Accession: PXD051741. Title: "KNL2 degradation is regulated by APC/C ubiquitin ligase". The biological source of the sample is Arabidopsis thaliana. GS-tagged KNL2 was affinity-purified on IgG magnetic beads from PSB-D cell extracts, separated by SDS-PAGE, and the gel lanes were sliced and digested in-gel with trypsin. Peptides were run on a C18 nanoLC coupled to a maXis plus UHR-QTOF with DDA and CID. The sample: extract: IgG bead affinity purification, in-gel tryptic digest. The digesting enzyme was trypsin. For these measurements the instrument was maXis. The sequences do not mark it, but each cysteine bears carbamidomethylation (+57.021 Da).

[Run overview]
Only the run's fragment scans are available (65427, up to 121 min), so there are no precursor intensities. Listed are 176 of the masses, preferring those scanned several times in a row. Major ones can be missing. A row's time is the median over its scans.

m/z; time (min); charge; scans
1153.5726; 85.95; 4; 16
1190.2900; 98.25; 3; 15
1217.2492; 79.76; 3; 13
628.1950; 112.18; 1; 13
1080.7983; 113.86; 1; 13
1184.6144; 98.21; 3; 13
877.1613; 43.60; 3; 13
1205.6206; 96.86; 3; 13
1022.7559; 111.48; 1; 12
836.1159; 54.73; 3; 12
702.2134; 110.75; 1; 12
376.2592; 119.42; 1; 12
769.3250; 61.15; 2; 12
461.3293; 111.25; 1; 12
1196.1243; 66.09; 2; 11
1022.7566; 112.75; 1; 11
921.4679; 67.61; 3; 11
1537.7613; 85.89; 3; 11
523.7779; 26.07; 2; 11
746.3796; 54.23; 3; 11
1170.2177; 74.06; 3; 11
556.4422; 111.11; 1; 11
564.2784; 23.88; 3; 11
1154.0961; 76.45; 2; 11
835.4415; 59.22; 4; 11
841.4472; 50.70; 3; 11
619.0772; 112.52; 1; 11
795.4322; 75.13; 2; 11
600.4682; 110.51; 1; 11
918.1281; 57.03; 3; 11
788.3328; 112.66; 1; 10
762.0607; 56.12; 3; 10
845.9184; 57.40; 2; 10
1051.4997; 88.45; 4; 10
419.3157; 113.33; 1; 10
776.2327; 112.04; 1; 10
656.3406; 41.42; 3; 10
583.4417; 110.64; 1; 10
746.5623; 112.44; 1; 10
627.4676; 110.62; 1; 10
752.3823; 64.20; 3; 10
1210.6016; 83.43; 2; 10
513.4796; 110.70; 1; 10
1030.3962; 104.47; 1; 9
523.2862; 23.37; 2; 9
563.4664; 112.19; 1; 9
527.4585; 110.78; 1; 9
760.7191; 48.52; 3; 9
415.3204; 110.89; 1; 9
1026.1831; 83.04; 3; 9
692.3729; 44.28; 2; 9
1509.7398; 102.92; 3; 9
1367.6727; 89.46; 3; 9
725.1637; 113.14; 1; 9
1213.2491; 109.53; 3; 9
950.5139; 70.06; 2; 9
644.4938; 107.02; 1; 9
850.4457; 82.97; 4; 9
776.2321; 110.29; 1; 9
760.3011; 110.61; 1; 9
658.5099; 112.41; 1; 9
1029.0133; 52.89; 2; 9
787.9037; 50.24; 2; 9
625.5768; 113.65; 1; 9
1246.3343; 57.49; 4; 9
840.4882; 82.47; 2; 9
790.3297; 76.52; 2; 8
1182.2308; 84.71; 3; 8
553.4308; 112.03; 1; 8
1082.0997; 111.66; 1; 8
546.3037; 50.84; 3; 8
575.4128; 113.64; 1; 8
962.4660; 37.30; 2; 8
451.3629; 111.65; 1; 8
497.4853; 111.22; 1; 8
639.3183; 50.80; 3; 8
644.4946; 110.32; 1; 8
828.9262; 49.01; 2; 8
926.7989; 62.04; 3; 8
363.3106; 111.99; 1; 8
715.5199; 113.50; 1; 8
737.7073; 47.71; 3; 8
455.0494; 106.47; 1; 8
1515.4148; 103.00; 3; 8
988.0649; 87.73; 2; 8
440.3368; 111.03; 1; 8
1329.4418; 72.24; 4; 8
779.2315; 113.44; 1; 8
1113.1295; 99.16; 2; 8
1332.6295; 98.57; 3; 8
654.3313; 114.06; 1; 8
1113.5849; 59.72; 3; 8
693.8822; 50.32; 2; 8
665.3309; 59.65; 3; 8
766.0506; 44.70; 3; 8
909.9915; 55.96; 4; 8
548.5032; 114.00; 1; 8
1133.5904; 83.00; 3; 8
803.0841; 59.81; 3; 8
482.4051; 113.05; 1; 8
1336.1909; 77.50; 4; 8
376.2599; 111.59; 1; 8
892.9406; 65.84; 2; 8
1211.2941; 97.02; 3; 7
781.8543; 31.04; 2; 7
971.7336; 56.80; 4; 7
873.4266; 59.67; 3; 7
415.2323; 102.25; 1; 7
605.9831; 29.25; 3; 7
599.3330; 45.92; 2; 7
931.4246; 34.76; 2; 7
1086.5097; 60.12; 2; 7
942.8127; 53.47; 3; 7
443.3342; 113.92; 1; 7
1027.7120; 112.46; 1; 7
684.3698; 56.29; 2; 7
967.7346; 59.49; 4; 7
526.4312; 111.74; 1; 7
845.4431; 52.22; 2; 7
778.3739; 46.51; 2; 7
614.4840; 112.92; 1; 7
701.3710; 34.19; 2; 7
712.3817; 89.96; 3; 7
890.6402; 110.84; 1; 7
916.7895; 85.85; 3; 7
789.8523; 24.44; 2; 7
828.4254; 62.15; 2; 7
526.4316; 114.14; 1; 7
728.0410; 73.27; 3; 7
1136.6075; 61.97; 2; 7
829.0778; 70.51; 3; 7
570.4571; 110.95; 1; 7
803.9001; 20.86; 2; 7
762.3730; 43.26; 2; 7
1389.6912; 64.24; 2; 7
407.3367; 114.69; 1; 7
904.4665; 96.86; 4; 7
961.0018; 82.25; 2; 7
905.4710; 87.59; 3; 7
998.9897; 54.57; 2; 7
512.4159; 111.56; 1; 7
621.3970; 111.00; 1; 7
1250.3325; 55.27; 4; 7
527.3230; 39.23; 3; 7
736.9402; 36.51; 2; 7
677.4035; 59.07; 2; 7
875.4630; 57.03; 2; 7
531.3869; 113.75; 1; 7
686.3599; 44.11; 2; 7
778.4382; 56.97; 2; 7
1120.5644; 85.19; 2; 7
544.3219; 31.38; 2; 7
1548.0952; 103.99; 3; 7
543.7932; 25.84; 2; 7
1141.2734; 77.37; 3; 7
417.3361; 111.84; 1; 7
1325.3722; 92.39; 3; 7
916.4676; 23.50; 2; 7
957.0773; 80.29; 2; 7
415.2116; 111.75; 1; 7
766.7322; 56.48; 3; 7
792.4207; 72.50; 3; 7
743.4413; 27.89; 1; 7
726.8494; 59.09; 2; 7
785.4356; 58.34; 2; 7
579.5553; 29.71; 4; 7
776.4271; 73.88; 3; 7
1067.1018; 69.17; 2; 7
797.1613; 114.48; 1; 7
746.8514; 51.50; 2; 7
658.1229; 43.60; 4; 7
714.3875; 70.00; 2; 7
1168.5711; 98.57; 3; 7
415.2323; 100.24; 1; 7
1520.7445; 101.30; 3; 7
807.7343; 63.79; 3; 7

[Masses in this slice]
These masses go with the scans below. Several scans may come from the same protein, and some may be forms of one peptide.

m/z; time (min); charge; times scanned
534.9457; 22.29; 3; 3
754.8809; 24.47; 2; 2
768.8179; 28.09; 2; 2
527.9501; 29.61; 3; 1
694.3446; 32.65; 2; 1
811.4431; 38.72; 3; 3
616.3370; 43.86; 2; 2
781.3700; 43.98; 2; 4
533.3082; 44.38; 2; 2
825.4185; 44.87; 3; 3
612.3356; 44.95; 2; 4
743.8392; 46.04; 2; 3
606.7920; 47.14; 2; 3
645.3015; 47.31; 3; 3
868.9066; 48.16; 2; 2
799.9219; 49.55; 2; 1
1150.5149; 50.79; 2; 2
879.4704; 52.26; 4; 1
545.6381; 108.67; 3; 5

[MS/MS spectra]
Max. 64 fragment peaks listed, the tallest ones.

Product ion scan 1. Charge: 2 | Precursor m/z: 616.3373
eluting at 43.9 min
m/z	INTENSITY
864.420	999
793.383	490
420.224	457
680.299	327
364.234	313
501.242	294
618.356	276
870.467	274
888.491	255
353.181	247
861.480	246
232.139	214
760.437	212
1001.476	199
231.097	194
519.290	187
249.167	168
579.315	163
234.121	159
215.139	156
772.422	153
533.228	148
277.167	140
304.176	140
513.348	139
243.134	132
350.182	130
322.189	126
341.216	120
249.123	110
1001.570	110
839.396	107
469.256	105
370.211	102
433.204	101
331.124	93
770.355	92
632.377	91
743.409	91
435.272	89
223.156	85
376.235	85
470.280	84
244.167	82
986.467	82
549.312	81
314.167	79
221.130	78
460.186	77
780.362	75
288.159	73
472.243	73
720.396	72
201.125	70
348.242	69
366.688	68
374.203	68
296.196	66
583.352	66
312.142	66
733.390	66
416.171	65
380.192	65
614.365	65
Plausible peptides: {"TEIQQLVWSK": "confident"}
From: 187-kDa microtubule-associated protein AIR9 (AIR9, F4IIU4)
Peak identities: y(3) = 420.22, y(4) = 519.29, y(5) = 632.38, y(6) = 760.44, y(7) = 888.49, y(8) = 1001.57, b(2) = 231.10, b(4) = 472.24, y(5)-H2O = 614.37, y(6)-NH3 = 743.41, y(7)-H2O = 870.47, QLV internal = 341.22

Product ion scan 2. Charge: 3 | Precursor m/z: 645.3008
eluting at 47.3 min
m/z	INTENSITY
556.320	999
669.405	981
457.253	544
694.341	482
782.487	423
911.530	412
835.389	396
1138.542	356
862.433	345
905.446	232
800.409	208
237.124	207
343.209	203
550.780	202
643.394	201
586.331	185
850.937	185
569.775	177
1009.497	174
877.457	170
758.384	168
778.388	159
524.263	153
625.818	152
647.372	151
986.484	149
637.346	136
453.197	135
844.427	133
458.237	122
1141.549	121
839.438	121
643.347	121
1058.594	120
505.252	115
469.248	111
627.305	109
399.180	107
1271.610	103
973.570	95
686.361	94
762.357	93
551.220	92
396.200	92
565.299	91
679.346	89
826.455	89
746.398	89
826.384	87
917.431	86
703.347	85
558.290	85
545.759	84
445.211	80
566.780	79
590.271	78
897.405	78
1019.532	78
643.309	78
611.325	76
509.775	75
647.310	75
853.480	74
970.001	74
Plausible peptides: {"TYFGGHEGVGEYIWYR": "probable"}
From: 187-kDa microtubule-associated protein AIR9 (AIR9, F4IIU4)
Peak identities: y(3) = 524.26, y(4) = 637.35, y(5) = 800.41, y(7) = 986.48, y(10) = 1271.61, y(14) 2+ = 835.39, y(10)-H2O 2+ = 627.31, y(14)-H2O 2+ = 826.38, a(2) = 237.12

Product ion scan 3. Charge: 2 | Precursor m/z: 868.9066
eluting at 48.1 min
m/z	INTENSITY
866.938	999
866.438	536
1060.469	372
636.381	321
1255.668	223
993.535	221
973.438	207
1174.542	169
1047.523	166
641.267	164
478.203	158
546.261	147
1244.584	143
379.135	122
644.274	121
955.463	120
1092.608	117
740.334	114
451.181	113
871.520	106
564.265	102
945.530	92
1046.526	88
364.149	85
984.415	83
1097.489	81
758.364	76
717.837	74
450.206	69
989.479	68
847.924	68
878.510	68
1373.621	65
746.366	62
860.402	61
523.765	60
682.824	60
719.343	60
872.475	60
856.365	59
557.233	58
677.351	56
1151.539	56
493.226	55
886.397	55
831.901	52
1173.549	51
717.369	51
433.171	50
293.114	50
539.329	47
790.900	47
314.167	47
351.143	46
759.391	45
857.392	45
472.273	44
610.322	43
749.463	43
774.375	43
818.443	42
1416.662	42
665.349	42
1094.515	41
Plausible peptides: {"ISYEALSSEISCSYK": "confident"}
From: 187-kDa microtubule-associated protein AIR9 (AIR9, F4IIU4)
Peak identities: y(4) = 557.23, y(5) = 644.27, y(7) = 886.40, y(8) = 973.44, y(9) = 1060.47, y(10) = 1173.55, y(11) = 1244.58, y(12) = 1373.62, b(4) = 493.23, b(5) = 564.27, b(6) = 677.35, y(6)-NH3 = 740.33, b(5)-H2O = 546.26, b(7)-H2O = 746.37, precursor-NH3 2+ = 860.40, YEA internal = 364.15, SYEA internal = 451.18

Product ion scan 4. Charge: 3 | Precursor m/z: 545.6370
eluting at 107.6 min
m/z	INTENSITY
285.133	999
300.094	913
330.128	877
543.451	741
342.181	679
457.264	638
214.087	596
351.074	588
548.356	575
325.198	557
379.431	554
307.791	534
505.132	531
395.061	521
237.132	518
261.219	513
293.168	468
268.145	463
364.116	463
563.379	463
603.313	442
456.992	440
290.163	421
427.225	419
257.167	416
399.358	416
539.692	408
Plausible peptides: no peptide assigned

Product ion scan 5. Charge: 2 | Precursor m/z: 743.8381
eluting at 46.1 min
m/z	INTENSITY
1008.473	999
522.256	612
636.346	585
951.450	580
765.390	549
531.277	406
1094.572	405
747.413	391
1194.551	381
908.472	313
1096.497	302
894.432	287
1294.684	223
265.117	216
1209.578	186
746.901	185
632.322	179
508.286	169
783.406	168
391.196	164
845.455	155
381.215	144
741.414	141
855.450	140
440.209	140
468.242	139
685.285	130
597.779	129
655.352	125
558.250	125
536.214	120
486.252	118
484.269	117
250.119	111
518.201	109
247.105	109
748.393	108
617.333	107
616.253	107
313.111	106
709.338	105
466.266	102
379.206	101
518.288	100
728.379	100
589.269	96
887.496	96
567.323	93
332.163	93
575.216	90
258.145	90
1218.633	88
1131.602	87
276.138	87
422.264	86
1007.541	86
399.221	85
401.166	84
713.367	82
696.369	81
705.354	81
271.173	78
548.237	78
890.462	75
Plausible peptides: {"EYWGGEEGASVFR": "probable"}
From: 187-kDa microtubule-associated protein AIR9 (AIR9, F4IIU4)
Peak identities: y(4) = 508.29, y(6) = 636.35, y(7) = 765.39, y(8) = 894.43, y(9) = 951.45, y(10) = 1008.47, y(11) = 1194.55, y(11) 2+ = 597.78, b(4) = 536.21, y(11)-NH3 2+ = 589.27, b(4)-H2O = 518.20, a(2) = 265.12, ASV internal = 258.15

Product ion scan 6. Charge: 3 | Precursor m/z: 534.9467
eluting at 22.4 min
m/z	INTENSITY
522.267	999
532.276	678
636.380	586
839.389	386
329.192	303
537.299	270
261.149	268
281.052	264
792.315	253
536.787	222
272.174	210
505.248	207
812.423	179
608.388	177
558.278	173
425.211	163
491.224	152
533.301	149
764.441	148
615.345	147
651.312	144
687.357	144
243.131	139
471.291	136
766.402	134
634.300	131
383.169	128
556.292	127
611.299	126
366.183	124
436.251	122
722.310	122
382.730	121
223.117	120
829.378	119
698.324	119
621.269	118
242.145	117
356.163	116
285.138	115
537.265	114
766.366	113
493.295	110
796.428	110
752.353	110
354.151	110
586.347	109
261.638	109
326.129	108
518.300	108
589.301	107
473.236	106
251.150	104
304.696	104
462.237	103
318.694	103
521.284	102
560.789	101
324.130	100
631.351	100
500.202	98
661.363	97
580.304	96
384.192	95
Plausible peptides: {"ATRPPLQSTEPYSR": "confident"}
From: Dolichyl-diphosphooligosaccharide--protein glycosyltransferase subunit 2 (RPN2, Q93Z16)
Peak identities: y(3) = 425.21, y(4) = 522.27, y(4) 2+ = 261.64, y(5) = 651.31, y(6) = 752.35, y(7) = 839.39, y(10) 2+ = 589.30, y(13) 2+ = 766.40, b(3) = 329.19, b(6) = 636.38, b(6) 2+ = 318.69, b(7) = 764.44, b(7) 2+ = 382.73, y(4)-NH3 = 505.25, b(10)-H2O 2+ = 532.28, a(6) = 608.39

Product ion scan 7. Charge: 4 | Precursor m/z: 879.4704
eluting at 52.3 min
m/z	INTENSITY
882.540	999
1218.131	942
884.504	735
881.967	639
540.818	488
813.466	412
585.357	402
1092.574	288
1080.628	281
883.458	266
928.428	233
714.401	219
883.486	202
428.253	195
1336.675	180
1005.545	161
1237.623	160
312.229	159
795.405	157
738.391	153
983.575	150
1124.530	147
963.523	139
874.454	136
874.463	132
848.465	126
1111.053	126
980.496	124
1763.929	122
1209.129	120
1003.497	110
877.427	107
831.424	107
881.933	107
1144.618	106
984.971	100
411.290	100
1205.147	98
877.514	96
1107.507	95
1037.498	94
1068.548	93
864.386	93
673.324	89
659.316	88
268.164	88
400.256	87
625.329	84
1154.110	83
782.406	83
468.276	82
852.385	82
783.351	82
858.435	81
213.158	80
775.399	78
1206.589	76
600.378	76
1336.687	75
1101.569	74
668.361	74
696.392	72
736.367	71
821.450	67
Plausible peptides: {"LVVVYTPIREDGVQGHPVSASTEPVAVEPDILK": "probable"}
From: 187-kDa microtubule-associated protein AIR9 (AIR9, F4IIU4)
Peak identities: y(5) = 585.36, y(6) = 714.40, y(7) = 813.47, y(8) = 884.50, y(9) = 983.58, y(10) = 1080.63, y(10) 2+ = 540.82, y(23) 3+ = 782.41, y(24) 2+ = 1237.62, y(30) 3+ = 1068.55, y(31) 3+ = 1101.57, b(2) = 213.16, b(3) = 312.23, b(4) = 411.29, b(16) = 1763.93, b(23) 2+ = 1218.13, y(6)-H2O = 696.39, b(22)-H2O 2+ = 1144.62, b(23)-H2O 2+ = 1209.13, PVA internal = 268.16

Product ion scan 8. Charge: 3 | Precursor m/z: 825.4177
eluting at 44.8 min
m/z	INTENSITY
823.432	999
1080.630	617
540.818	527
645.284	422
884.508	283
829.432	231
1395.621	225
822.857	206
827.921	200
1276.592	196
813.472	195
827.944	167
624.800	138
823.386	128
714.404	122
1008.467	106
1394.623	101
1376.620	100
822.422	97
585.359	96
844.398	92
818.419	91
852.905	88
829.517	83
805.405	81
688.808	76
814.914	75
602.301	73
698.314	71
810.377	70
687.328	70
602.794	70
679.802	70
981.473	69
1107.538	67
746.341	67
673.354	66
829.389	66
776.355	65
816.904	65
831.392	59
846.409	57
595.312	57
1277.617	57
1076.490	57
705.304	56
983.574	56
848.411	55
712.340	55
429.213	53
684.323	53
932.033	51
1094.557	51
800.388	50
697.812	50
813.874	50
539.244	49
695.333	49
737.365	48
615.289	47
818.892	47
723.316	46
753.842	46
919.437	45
Against scan 7, the neutral mass is about 1040.62 Da lighter. Shared peaks include scan 7's y(5), y(6), y(7), y(8), y(9), y(10) and y(10) 2+. Shifted by that mass, divided by the ion's charge: that scan's b(16) to 723.32 (b(7) here), b(23) 2+ to 697.81 (b(14) 2+ here).
Plausible peptides: {"EDGVQGHPVSASTEPVAVEPDILK": "probable"}
From: 187-kDa microtubule-associated protein AIR9 (AIR9, F4IIU4)
Peak identities: y(5) = 585.36, y(6) = 714.40, y(7) = 813.47, y(8) = 884.51, y(9) = 983.57, y(10) = 1080.63, y(10) 2+ = 540.82, y(16) 2+ = 827.94, b(7) = 723.32, b(9) = 919.44, b(11) 2+ = 539.24, b(14) = 1394.62, b(14) 2+ = 697.81, b(15) 2+ = 746.34, b(17) 2+ = 831.39, b(7)-H2O = 705.30, b(14)-H2O = 1376.62, b(14)-H2O 2+ = 688.81, b(14) 2+ 13C = 698.31

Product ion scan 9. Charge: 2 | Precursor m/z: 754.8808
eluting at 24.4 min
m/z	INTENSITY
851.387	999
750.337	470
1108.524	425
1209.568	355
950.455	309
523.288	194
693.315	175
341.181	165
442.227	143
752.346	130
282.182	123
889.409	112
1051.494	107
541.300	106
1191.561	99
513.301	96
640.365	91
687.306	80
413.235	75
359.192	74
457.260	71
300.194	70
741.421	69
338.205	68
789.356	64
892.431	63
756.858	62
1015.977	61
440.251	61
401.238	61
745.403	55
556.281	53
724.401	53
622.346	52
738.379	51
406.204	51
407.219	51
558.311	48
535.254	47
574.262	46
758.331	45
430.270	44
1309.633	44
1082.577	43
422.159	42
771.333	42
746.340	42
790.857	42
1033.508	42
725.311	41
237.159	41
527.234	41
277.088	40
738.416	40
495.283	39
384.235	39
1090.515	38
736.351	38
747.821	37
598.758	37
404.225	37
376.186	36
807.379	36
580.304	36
Plausible peptides: {"VTVTGTVTGGTEGSSR": "confident"}
From: 187-kDa microtubule-associated protein AIR9 (AIR9, F4IIU4)
Peak identities: y(4) = 406.20, y(5) = 535.25, y(7) = 693.32, y(8) = 750.34, y(9) = 851.39, y(10) = 950.46, y(11) = 1051.49, y(12) = 1108.52, y(13) = 1209.57, b(3) = 300.19, b(4) = 401.24, y(12)-H2O = 1090.52, y(13)-H2O = 1191.56, b(3)-H2O = 282.18, b(5)-H2O = 440.25, b(6)-H2O = 541.30, b(7)-H2O = 640.37, b(8)-H2O = 741.42, TVTG internal = 359.19

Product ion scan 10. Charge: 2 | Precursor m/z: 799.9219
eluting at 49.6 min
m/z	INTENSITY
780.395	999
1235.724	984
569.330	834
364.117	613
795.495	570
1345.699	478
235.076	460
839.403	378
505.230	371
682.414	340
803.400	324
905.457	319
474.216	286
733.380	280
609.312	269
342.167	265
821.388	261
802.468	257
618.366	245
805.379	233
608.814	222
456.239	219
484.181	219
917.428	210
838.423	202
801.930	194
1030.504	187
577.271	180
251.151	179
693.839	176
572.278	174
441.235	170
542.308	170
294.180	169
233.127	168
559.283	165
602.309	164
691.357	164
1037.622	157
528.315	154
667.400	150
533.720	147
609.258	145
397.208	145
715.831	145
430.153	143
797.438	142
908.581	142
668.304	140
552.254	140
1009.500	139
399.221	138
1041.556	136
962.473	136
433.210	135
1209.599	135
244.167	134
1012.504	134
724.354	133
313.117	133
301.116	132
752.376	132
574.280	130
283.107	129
Plausible peptides: {"M[Oxidation]SEPTEIILPEVPK": "confident"}
From: 187-kDa microtubule-associated protein AIR9 (AIR9, F4IIU4)
Peak identities: y(2) = 244.17, y(5) = 569.33, y(6) = 682.41, y(7) = 795.50, y(8) = 908.58, y(9) = 1037.62, y(11) = 1235.72, y(11) 2+ = 618.37, b(2) = 235.08, b(3) = 364.12, b(8) = 917.43, b(9) = 1030.50, b(9)-H2O = 1012.50, PTEI internal = 441.24, PTEIIL internal = 667.40

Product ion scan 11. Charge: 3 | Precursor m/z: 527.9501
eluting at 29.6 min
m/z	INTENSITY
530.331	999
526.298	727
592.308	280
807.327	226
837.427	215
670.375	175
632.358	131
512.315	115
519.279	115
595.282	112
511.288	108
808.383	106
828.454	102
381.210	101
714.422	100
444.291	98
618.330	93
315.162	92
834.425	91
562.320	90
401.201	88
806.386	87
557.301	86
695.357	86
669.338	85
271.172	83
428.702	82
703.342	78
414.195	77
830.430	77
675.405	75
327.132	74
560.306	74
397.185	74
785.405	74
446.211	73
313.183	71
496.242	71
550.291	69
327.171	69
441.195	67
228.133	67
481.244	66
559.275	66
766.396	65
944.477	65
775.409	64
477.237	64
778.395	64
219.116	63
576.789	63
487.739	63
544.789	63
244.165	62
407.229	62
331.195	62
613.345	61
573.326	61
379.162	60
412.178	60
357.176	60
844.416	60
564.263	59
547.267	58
Plausible peptides: {"TIEKPVEDPSELPK": "likely"}
From: Glutamine synthetase, chloroplastic/mitochondrial (GLN2, Q43127), if the peptide is right
Peak identities: y(2) = 244.17, y(5) = 573.33, y(6) = 670.38, y(7) = 785.41, y(10)-NH3 2+ = 547.27, b(4)-NH3 2+ = 228.13

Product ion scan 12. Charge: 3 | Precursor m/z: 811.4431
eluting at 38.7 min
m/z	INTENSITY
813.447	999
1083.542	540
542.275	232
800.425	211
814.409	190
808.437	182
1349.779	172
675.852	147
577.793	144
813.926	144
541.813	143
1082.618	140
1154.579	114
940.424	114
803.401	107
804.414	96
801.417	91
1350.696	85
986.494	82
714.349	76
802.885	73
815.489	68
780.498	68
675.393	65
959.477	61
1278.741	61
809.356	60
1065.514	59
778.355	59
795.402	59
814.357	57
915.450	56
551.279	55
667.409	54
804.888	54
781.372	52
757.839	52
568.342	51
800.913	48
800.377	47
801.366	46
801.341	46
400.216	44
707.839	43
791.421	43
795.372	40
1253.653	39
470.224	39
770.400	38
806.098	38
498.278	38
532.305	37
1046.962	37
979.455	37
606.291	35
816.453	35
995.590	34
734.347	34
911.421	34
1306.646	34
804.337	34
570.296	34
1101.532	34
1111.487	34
Plausible peptides: {"SGKPVVVITNSPVAPADPEVSNVR": "probable"}
From: 187-kDa microtubule-associated protein AIR9 (AIR9, F4IIU4)
Peak identities: y(7) = 800.43, y(8) = 915.45, y(9) = 986.49, y(10) = 1083.54, y(10) 2+ = 542.28, y(11) = 1154.58, y(11) 2+ = 577.79, y(12) = 1253.65, y(13) = 1350.70, y(13) 2+ = 675.85, b(6) = 568.34, b(7) = 667.41, b(8) = 780.50, b(10) = 995.59, b(11) = 1082.62, b(11) 2+ = 541.81, b(13) = 1278.74, b(14) = 1349.78, b(14) 2+ = 675.39, b(17)-NH3 2+ = 808.44, VSNV internal = 400.22, PVAPAD internal = 551.28

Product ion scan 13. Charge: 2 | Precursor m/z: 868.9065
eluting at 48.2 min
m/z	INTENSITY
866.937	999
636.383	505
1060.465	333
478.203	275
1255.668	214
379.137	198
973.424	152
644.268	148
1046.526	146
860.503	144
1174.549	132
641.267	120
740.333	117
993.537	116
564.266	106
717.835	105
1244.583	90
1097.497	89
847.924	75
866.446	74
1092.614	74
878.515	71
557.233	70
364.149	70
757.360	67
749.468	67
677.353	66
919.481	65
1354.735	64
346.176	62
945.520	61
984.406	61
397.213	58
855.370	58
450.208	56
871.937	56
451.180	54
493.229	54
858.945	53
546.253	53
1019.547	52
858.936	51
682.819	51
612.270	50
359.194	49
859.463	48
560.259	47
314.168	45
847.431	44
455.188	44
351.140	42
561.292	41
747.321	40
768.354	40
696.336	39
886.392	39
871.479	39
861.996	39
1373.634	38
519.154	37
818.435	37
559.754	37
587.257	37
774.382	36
Same precursor as scan 3 and at about the same time. The peaks in common include that scan's b(6), y(4), y(5), y(7), y(8), y(9), y(11) and y(12).
Plausible peptides: {"ISYEALSSEISCSYK": "confident"}
From: 187-kDa microtubule-associated protein AIR9 (AIR9, F4IIU4)
Peak identities: y(3) = 397.21, y(4) = 557.23, y(5) = 644.27, y(6) = 757.36, y(7) = 886.39, y(8) = 973.42, y(9) = 1060.47, y(11) = 1244.58, y(12) = 1373.63, b(4) = 493.23, b(5) = 564.27, b(6) = 677.35, y(6)-NH3 = 740.33, b(3)-H2O = 346.18, b(5)-H2O = 546.25, EAL internal = 314.17, ALSS internal = 359.19, YEA internal = 364.15, SYEA internal = 451.18

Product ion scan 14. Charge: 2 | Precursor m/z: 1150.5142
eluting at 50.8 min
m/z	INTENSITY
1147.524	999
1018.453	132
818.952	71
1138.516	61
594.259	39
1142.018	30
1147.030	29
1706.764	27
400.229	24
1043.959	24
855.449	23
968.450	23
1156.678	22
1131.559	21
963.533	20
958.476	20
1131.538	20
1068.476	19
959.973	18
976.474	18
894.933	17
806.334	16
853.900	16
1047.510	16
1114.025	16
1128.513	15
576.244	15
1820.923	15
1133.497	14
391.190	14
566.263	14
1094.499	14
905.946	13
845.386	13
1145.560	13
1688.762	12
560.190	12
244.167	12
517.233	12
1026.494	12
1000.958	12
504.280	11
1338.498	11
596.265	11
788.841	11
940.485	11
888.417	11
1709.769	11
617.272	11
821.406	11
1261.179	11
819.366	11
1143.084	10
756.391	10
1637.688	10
Plausible peptides: {"YTPMTPDGECGEPVYVLSER": "probable"}
From: 187-kDa microtubule-associated protein AIR9 (AIR9, F4IIU4)
Peak identities: y(3) = 391.19, y(4) = 504.28, y(15) = 1706.76, y(15) 2+ = 853.90, y(18) 2+ = 1018.45, b(5) = 594.26, b(7) = 806.33, b(12) = 1338.50, y(10)-NH3 = 1131.56, y(15)-H2O = 1688.76, y(15)-NH3 2+ = 845.39, b(5)-H2O = 576.24, a(5) = 566.26, precursor-NH3 2+ = 1142.02

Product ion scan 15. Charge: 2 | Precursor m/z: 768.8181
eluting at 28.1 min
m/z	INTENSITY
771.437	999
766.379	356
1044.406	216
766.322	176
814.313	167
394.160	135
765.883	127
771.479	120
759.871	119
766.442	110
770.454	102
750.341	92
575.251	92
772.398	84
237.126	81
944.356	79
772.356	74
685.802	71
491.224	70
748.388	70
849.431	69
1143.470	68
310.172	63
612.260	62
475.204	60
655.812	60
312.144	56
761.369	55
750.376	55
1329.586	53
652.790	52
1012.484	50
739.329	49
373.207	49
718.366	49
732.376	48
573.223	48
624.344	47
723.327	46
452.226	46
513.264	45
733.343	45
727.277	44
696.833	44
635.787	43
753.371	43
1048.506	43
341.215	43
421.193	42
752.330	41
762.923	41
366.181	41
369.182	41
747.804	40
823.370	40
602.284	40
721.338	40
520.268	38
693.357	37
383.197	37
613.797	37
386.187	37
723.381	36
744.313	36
Plausible peptides: {"TYEVTESDYNCR": "probable"}
From: 187-kDa microtubule-associated protein AIR9 (AIR9, F4IIU4)
Peak identities: y(4) = 612.26, y(5) = 727.28, y(6) = 814.31, y(8) = 1044.41, y(9) = 1143.47, b(3) = 394.16, b(6) = 723.33, a(2) = 237.13

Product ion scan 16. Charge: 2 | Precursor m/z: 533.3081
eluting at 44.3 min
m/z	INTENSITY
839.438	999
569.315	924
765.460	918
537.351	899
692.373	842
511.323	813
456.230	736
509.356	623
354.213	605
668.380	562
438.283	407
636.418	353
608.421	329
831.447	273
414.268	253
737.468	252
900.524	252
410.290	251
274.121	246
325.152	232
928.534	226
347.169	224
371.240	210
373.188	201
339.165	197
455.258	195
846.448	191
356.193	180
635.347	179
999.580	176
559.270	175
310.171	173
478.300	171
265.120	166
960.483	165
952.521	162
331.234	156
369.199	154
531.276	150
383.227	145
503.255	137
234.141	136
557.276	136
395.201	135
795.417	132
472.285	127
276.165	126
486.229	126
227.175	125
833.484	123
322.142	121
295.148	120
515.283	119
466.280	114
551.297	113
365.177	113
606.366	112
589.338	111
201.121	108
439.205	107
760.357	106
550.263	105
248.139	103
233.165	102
Plausible peptides: {"ILFGYTPVR": "probable"}
From: 187-kDa microtubule-associated protein AIR9 (AIR9, F4IIU4)
Peak identities: y(3) = 371.24, y(4) = 472.29, y(5) = 635.35, y(6) = 692.37, y(7) = 839.44, y(8) = 952.52, b(2) = 227.18, y(3)-NH3 = 354.21, y(4)-NH3 = 455.26
Probable co-eluting peptide: RIPAVVEYVLSGHR/3 at m/z 532.64, with y(3) = 369.20, b(4) = 438.28, y(4) = 456.23, b(5) = 537.35, y(5) = 569.32, b(6) = 636.42, y(6) = 668.38, b(7) = 765.46, y(7) = 831.45, y(8) = 960.48

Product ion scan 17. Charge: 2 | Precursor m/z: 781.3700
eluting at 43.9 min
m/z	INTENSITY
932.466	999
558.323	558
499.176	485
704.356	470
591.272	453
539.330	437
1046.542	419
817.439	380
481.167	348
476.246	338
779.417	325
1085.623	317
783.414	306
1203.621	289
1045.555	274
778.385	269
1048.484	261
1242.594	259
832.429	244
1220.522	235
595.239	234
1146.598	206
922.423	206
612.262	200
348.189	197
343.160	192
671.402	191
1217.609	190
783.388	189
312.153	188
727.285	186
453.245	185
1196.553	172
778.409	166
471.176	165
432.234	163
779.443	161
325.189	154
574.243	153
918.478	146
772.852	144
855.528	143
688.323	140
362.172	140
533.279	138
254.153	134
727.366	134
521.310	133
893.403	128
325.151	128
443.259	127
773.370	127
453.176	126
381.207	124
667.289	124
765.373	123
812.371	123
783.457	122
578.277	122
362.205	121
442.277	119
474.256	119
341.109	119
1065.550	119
Plausible peptides: {"ENDGTIDLIDGANSK": "confident"}
From: 187-kDa microtubule-associated protein AIR9 (AIR9, F4IIU4)
Peak identities: y(3) = 348.19, y(5) = 476.25, y(6) = 591.27, y(7) = 704.36, y(8) = 817.44, y(9) = 932.47, y(10) = 1045.56, y(11) = 1146.60, y(12) = 1203.62, y(6)-NH3 = 574.24, b(3)-H2O = 341.11, b(5)-H2O = 499.18, b(6)-H2O = 612.26, b(7)-H2O = 727.29, precursor-NH3 2+ = 772.85

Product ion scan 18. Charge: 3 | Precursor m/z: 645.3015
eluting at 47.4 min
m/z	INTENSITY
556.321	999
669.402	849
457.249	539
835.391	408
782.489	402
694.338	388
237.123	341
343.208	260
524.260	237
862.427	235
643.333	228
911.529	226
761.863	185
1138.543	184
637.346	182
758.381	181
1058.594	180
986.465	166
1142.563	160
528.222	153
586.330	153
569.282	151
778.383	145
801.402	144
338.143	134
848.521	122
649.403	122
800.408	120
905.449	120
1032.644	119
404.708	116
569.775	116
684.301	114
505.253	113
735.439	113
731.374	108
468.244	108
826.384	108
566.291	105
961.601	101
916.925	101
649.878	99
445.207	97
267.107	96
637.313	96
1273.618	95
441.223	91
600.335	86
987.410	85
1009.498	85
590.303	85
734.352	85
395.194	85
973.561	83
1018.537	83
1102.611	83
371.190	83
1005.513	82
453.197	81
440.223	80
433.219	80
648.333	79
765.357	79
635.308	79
Same precursor as scan 2 and at about the same time. The peaks in common include scan 2's y(3), y(4), y(5), y(7) and y(14) 2+.
Plausible peptides: {"TYFGGHEGVGEYIWYR": "confident"}
From: 187-kDa microtubule-associated protein AIR9 (AIR9, F4IIU4)
Peak identities: y(3) = 524.26, y(4) = 637.35, y(5) = 800.41, y(7) = 986.47, y(9) = 1142.56, y(13) 2+ = 761.86, y(14) 2+ = 835.39, y(15) 2+ = 916.93, y(14)-H2O 2+ = 826.38, a(2) = 237.12

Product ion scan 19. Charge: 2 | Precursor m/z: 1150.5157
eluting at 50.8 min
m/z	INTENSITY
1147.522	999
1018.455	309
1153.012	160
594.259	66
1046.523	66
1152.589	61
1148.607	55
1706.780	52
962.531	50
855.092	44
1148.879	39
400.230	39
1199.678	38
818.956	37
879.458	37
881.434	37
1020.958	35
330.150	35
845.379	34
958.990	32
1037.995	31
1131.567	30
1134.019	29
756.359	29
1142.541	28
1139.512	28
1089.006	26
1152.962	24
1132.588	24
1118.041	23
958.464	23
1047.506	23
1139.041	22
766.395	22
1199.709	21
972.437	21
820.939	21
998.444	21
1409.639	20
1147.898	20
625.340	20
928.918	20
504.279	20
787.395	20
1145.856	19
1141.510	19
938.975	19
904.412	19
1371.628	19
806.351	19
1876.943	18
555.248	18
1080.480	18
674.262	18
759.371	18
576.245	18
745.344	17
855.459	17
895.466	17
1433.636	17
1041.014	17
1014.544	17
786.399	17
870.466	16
Same precursor as scan 14 and at about the same time. Recurring here: that scan's b(5), b(7), y(4), y(15) and y(18) 2+.
Plausible peptides: {"YTPMTPDGECGEPVYVLSER": "probable"}
From: 187-kDa microtubule-associated protein AIR9 (AIR9, F4IIU4)
Peak identities: y(4) = 504.28, y(6) = 766.40, y(8) = 962.53, y(10) = 1148.61, y(15) = 1706.78, y(16) 2+ = 904.41, y(18) 2+ = 1018.46, b(5) = 594.26, b(7) = 806.35, y(10)-NH3 = 1131.57, y(15)-NH3 2+ = 845.38, b(5)-H2O = 576.25, precursor-H2O 2+ = 1141.51, TPM internal = 330.15

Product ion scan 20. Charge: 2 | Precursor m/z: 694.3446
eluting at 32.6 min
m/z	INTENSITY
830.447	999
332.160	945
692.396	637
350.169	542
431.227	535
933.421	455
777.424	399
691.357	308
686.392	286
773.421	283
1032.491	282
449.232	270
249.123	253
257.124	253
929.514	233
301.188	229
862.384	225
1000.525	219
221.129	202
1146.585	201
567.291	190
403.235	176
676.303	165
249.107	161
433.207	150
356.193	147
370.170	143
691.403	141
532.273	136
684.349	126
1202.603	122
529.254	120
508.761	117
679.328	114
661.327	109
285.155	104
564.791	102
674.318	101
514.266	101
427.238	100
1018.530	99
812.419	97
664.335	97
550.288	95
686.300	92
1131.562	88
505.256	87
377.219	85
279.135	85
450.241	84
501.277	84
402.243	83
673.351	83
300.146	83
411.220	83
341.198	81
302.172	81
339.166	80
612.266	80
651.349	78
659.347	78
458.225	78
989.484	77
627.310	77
Plausible peptides: {"GQAVVAWCGGTPGK": "confident"}
From: 187-kDa microtubule-associated protein AIR9 (AIR9, F4IIU4)
Peak identities: y(3) = 301.19, y(7) = 676.30, y(8) = 862.38, y(9) = 933.42, y(10) = 1032.49, y(11) = 1131.56, y(12) = 1202.60, b(3) = 257.12, b(4) = 356.19, b(4)-NH3 = 339.17

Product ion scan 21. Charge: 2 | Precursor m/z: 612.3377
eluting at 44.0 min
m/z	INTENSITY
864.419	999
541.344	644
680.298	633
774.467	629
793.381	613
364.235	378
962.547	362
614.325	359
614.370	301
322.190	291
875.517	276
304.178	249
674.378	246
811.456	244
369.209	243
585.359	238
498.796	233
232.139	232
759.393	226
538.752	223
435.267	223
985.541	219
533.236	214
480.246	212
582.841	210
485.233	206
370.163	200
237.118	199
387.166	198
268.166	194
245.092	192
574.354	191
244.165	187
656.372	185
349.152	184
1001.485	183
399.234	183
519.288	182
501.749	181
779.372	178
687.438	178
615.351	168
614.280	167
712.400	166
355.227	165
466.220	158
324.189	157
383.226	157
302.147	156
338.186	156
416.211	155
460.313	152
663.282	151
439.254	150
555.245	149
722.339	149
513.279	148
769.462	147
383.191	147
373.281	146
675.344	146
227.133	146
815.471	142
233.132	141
Plausible peptides: {"FNSTSLNSLLK": "confident"}
From: 187-kDa microtubule-associated protein AIR9 (AIR9, F4IIU4)
Peak identities: y(3) = 373.28, y(4) = 460.31, y(5) = 574.35, y(6) = 687.44, y(7) = 774.47, y(8) = 875.52, y(9) = 962.55, b(3) = 349.15, b(2)-NH3 = 245.09

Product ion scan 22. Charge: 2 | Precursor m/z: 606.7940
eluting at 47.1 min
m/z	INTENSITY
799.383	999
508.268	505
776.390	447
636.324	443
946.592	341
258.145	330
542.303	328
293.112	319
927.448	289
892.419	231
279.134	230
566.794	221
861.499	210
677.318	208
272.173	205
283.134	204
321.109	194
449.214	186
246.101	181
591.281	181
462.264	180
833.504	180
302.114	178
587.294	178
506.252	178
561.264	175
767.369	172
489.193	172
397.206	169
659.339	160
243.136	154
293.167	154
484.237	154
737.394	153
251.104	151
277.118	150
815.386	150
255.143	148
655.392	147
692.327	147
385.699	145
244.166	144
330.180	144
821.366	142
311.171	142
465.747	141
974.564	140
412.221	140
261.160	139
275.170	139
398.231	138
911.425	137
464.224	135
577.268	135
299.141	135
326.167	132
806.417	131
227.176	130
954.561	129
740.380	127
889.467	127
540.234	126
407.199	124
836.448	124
Plausible peptides: {"GDIQYQWFR": "confident"}
From: 187-kDa microtubule-associated protein AIR9 (AIR9, F4IIU4)
Peak identities: y(3) = 508.27, y(4) = 636.32, y(5) = 799.38, y(6) = 927.45, y(6) 2+ = 464.22, b(5) = 577.27, a(3) = 258.15

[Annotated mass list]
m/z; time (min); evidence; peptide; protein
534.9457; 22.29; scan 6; ATRPPLQSTEPYSR; RPN2
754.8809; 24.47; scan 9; VTVTGTVTGGTEGSSR; AIR9
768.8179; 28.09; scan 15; TYEVTESDYNCR; AIR9
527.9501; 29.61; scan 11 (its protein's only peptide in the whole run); TIEKPVEDPSELPK (uncertain); GLN2, if the peptide is right (rests on one peptide)
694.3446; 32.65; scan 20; GQAVVAWCGGTPGK; AIR9
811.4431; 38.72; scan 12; SGKPVVVITNSPVAPADPEVSNVR; AIR9
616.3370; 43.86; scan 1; TEIQQLVWSK; AIR9
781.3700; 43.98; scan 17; ENDGTIDLIDGANSK; AIR9
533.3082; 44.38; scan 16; ILFGYTPVR; AIR9
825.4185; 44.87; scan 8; EDGVQGHPVSASTEPVAVEPDILK; AIR9
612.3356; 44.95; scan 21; FNSTSLNSLLK; AIR9
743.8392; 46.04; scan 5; EYWGGEEGASVFR; AIR9
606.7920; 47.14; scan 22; GDIQYQWFR; AIR9
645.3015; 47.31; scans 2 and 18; TYFGGHEGVGEYIWYR; AIR9
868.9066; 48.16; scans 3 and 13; ISYEALSSEISCSYK; AIR9
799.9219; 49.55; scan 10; M[Oxidation]SEPTEIILPEVPK; AIR9
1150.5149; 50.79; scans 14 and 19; YTPMTPDGECGEPVYVLSER; AIR9
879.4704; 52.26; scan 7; LVVVYTPIREDGVQGHPVSASTEPVAVEPDILK; AIR9
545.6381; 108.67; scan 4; unknown; -

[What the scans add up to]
- Scans 1, 2, 3, 5, 7, 8, 9, 10, 12, 13, 14, 15, 16, 17, 18, 19, 20, 21 and 22: 16 peptides of 187-kDa microtubule-associated protein AIR9 (AIR9, F4IIU4). These scans cover residues 613-626, 803-818, 862-881, 1009-1021, 1197-1212, 1265-1288, 1318-1353, 1363-1376, 1401-1410, 1413-1421, 1429-1443, 1549-1581 and 1695-1705 of its 1708 residues.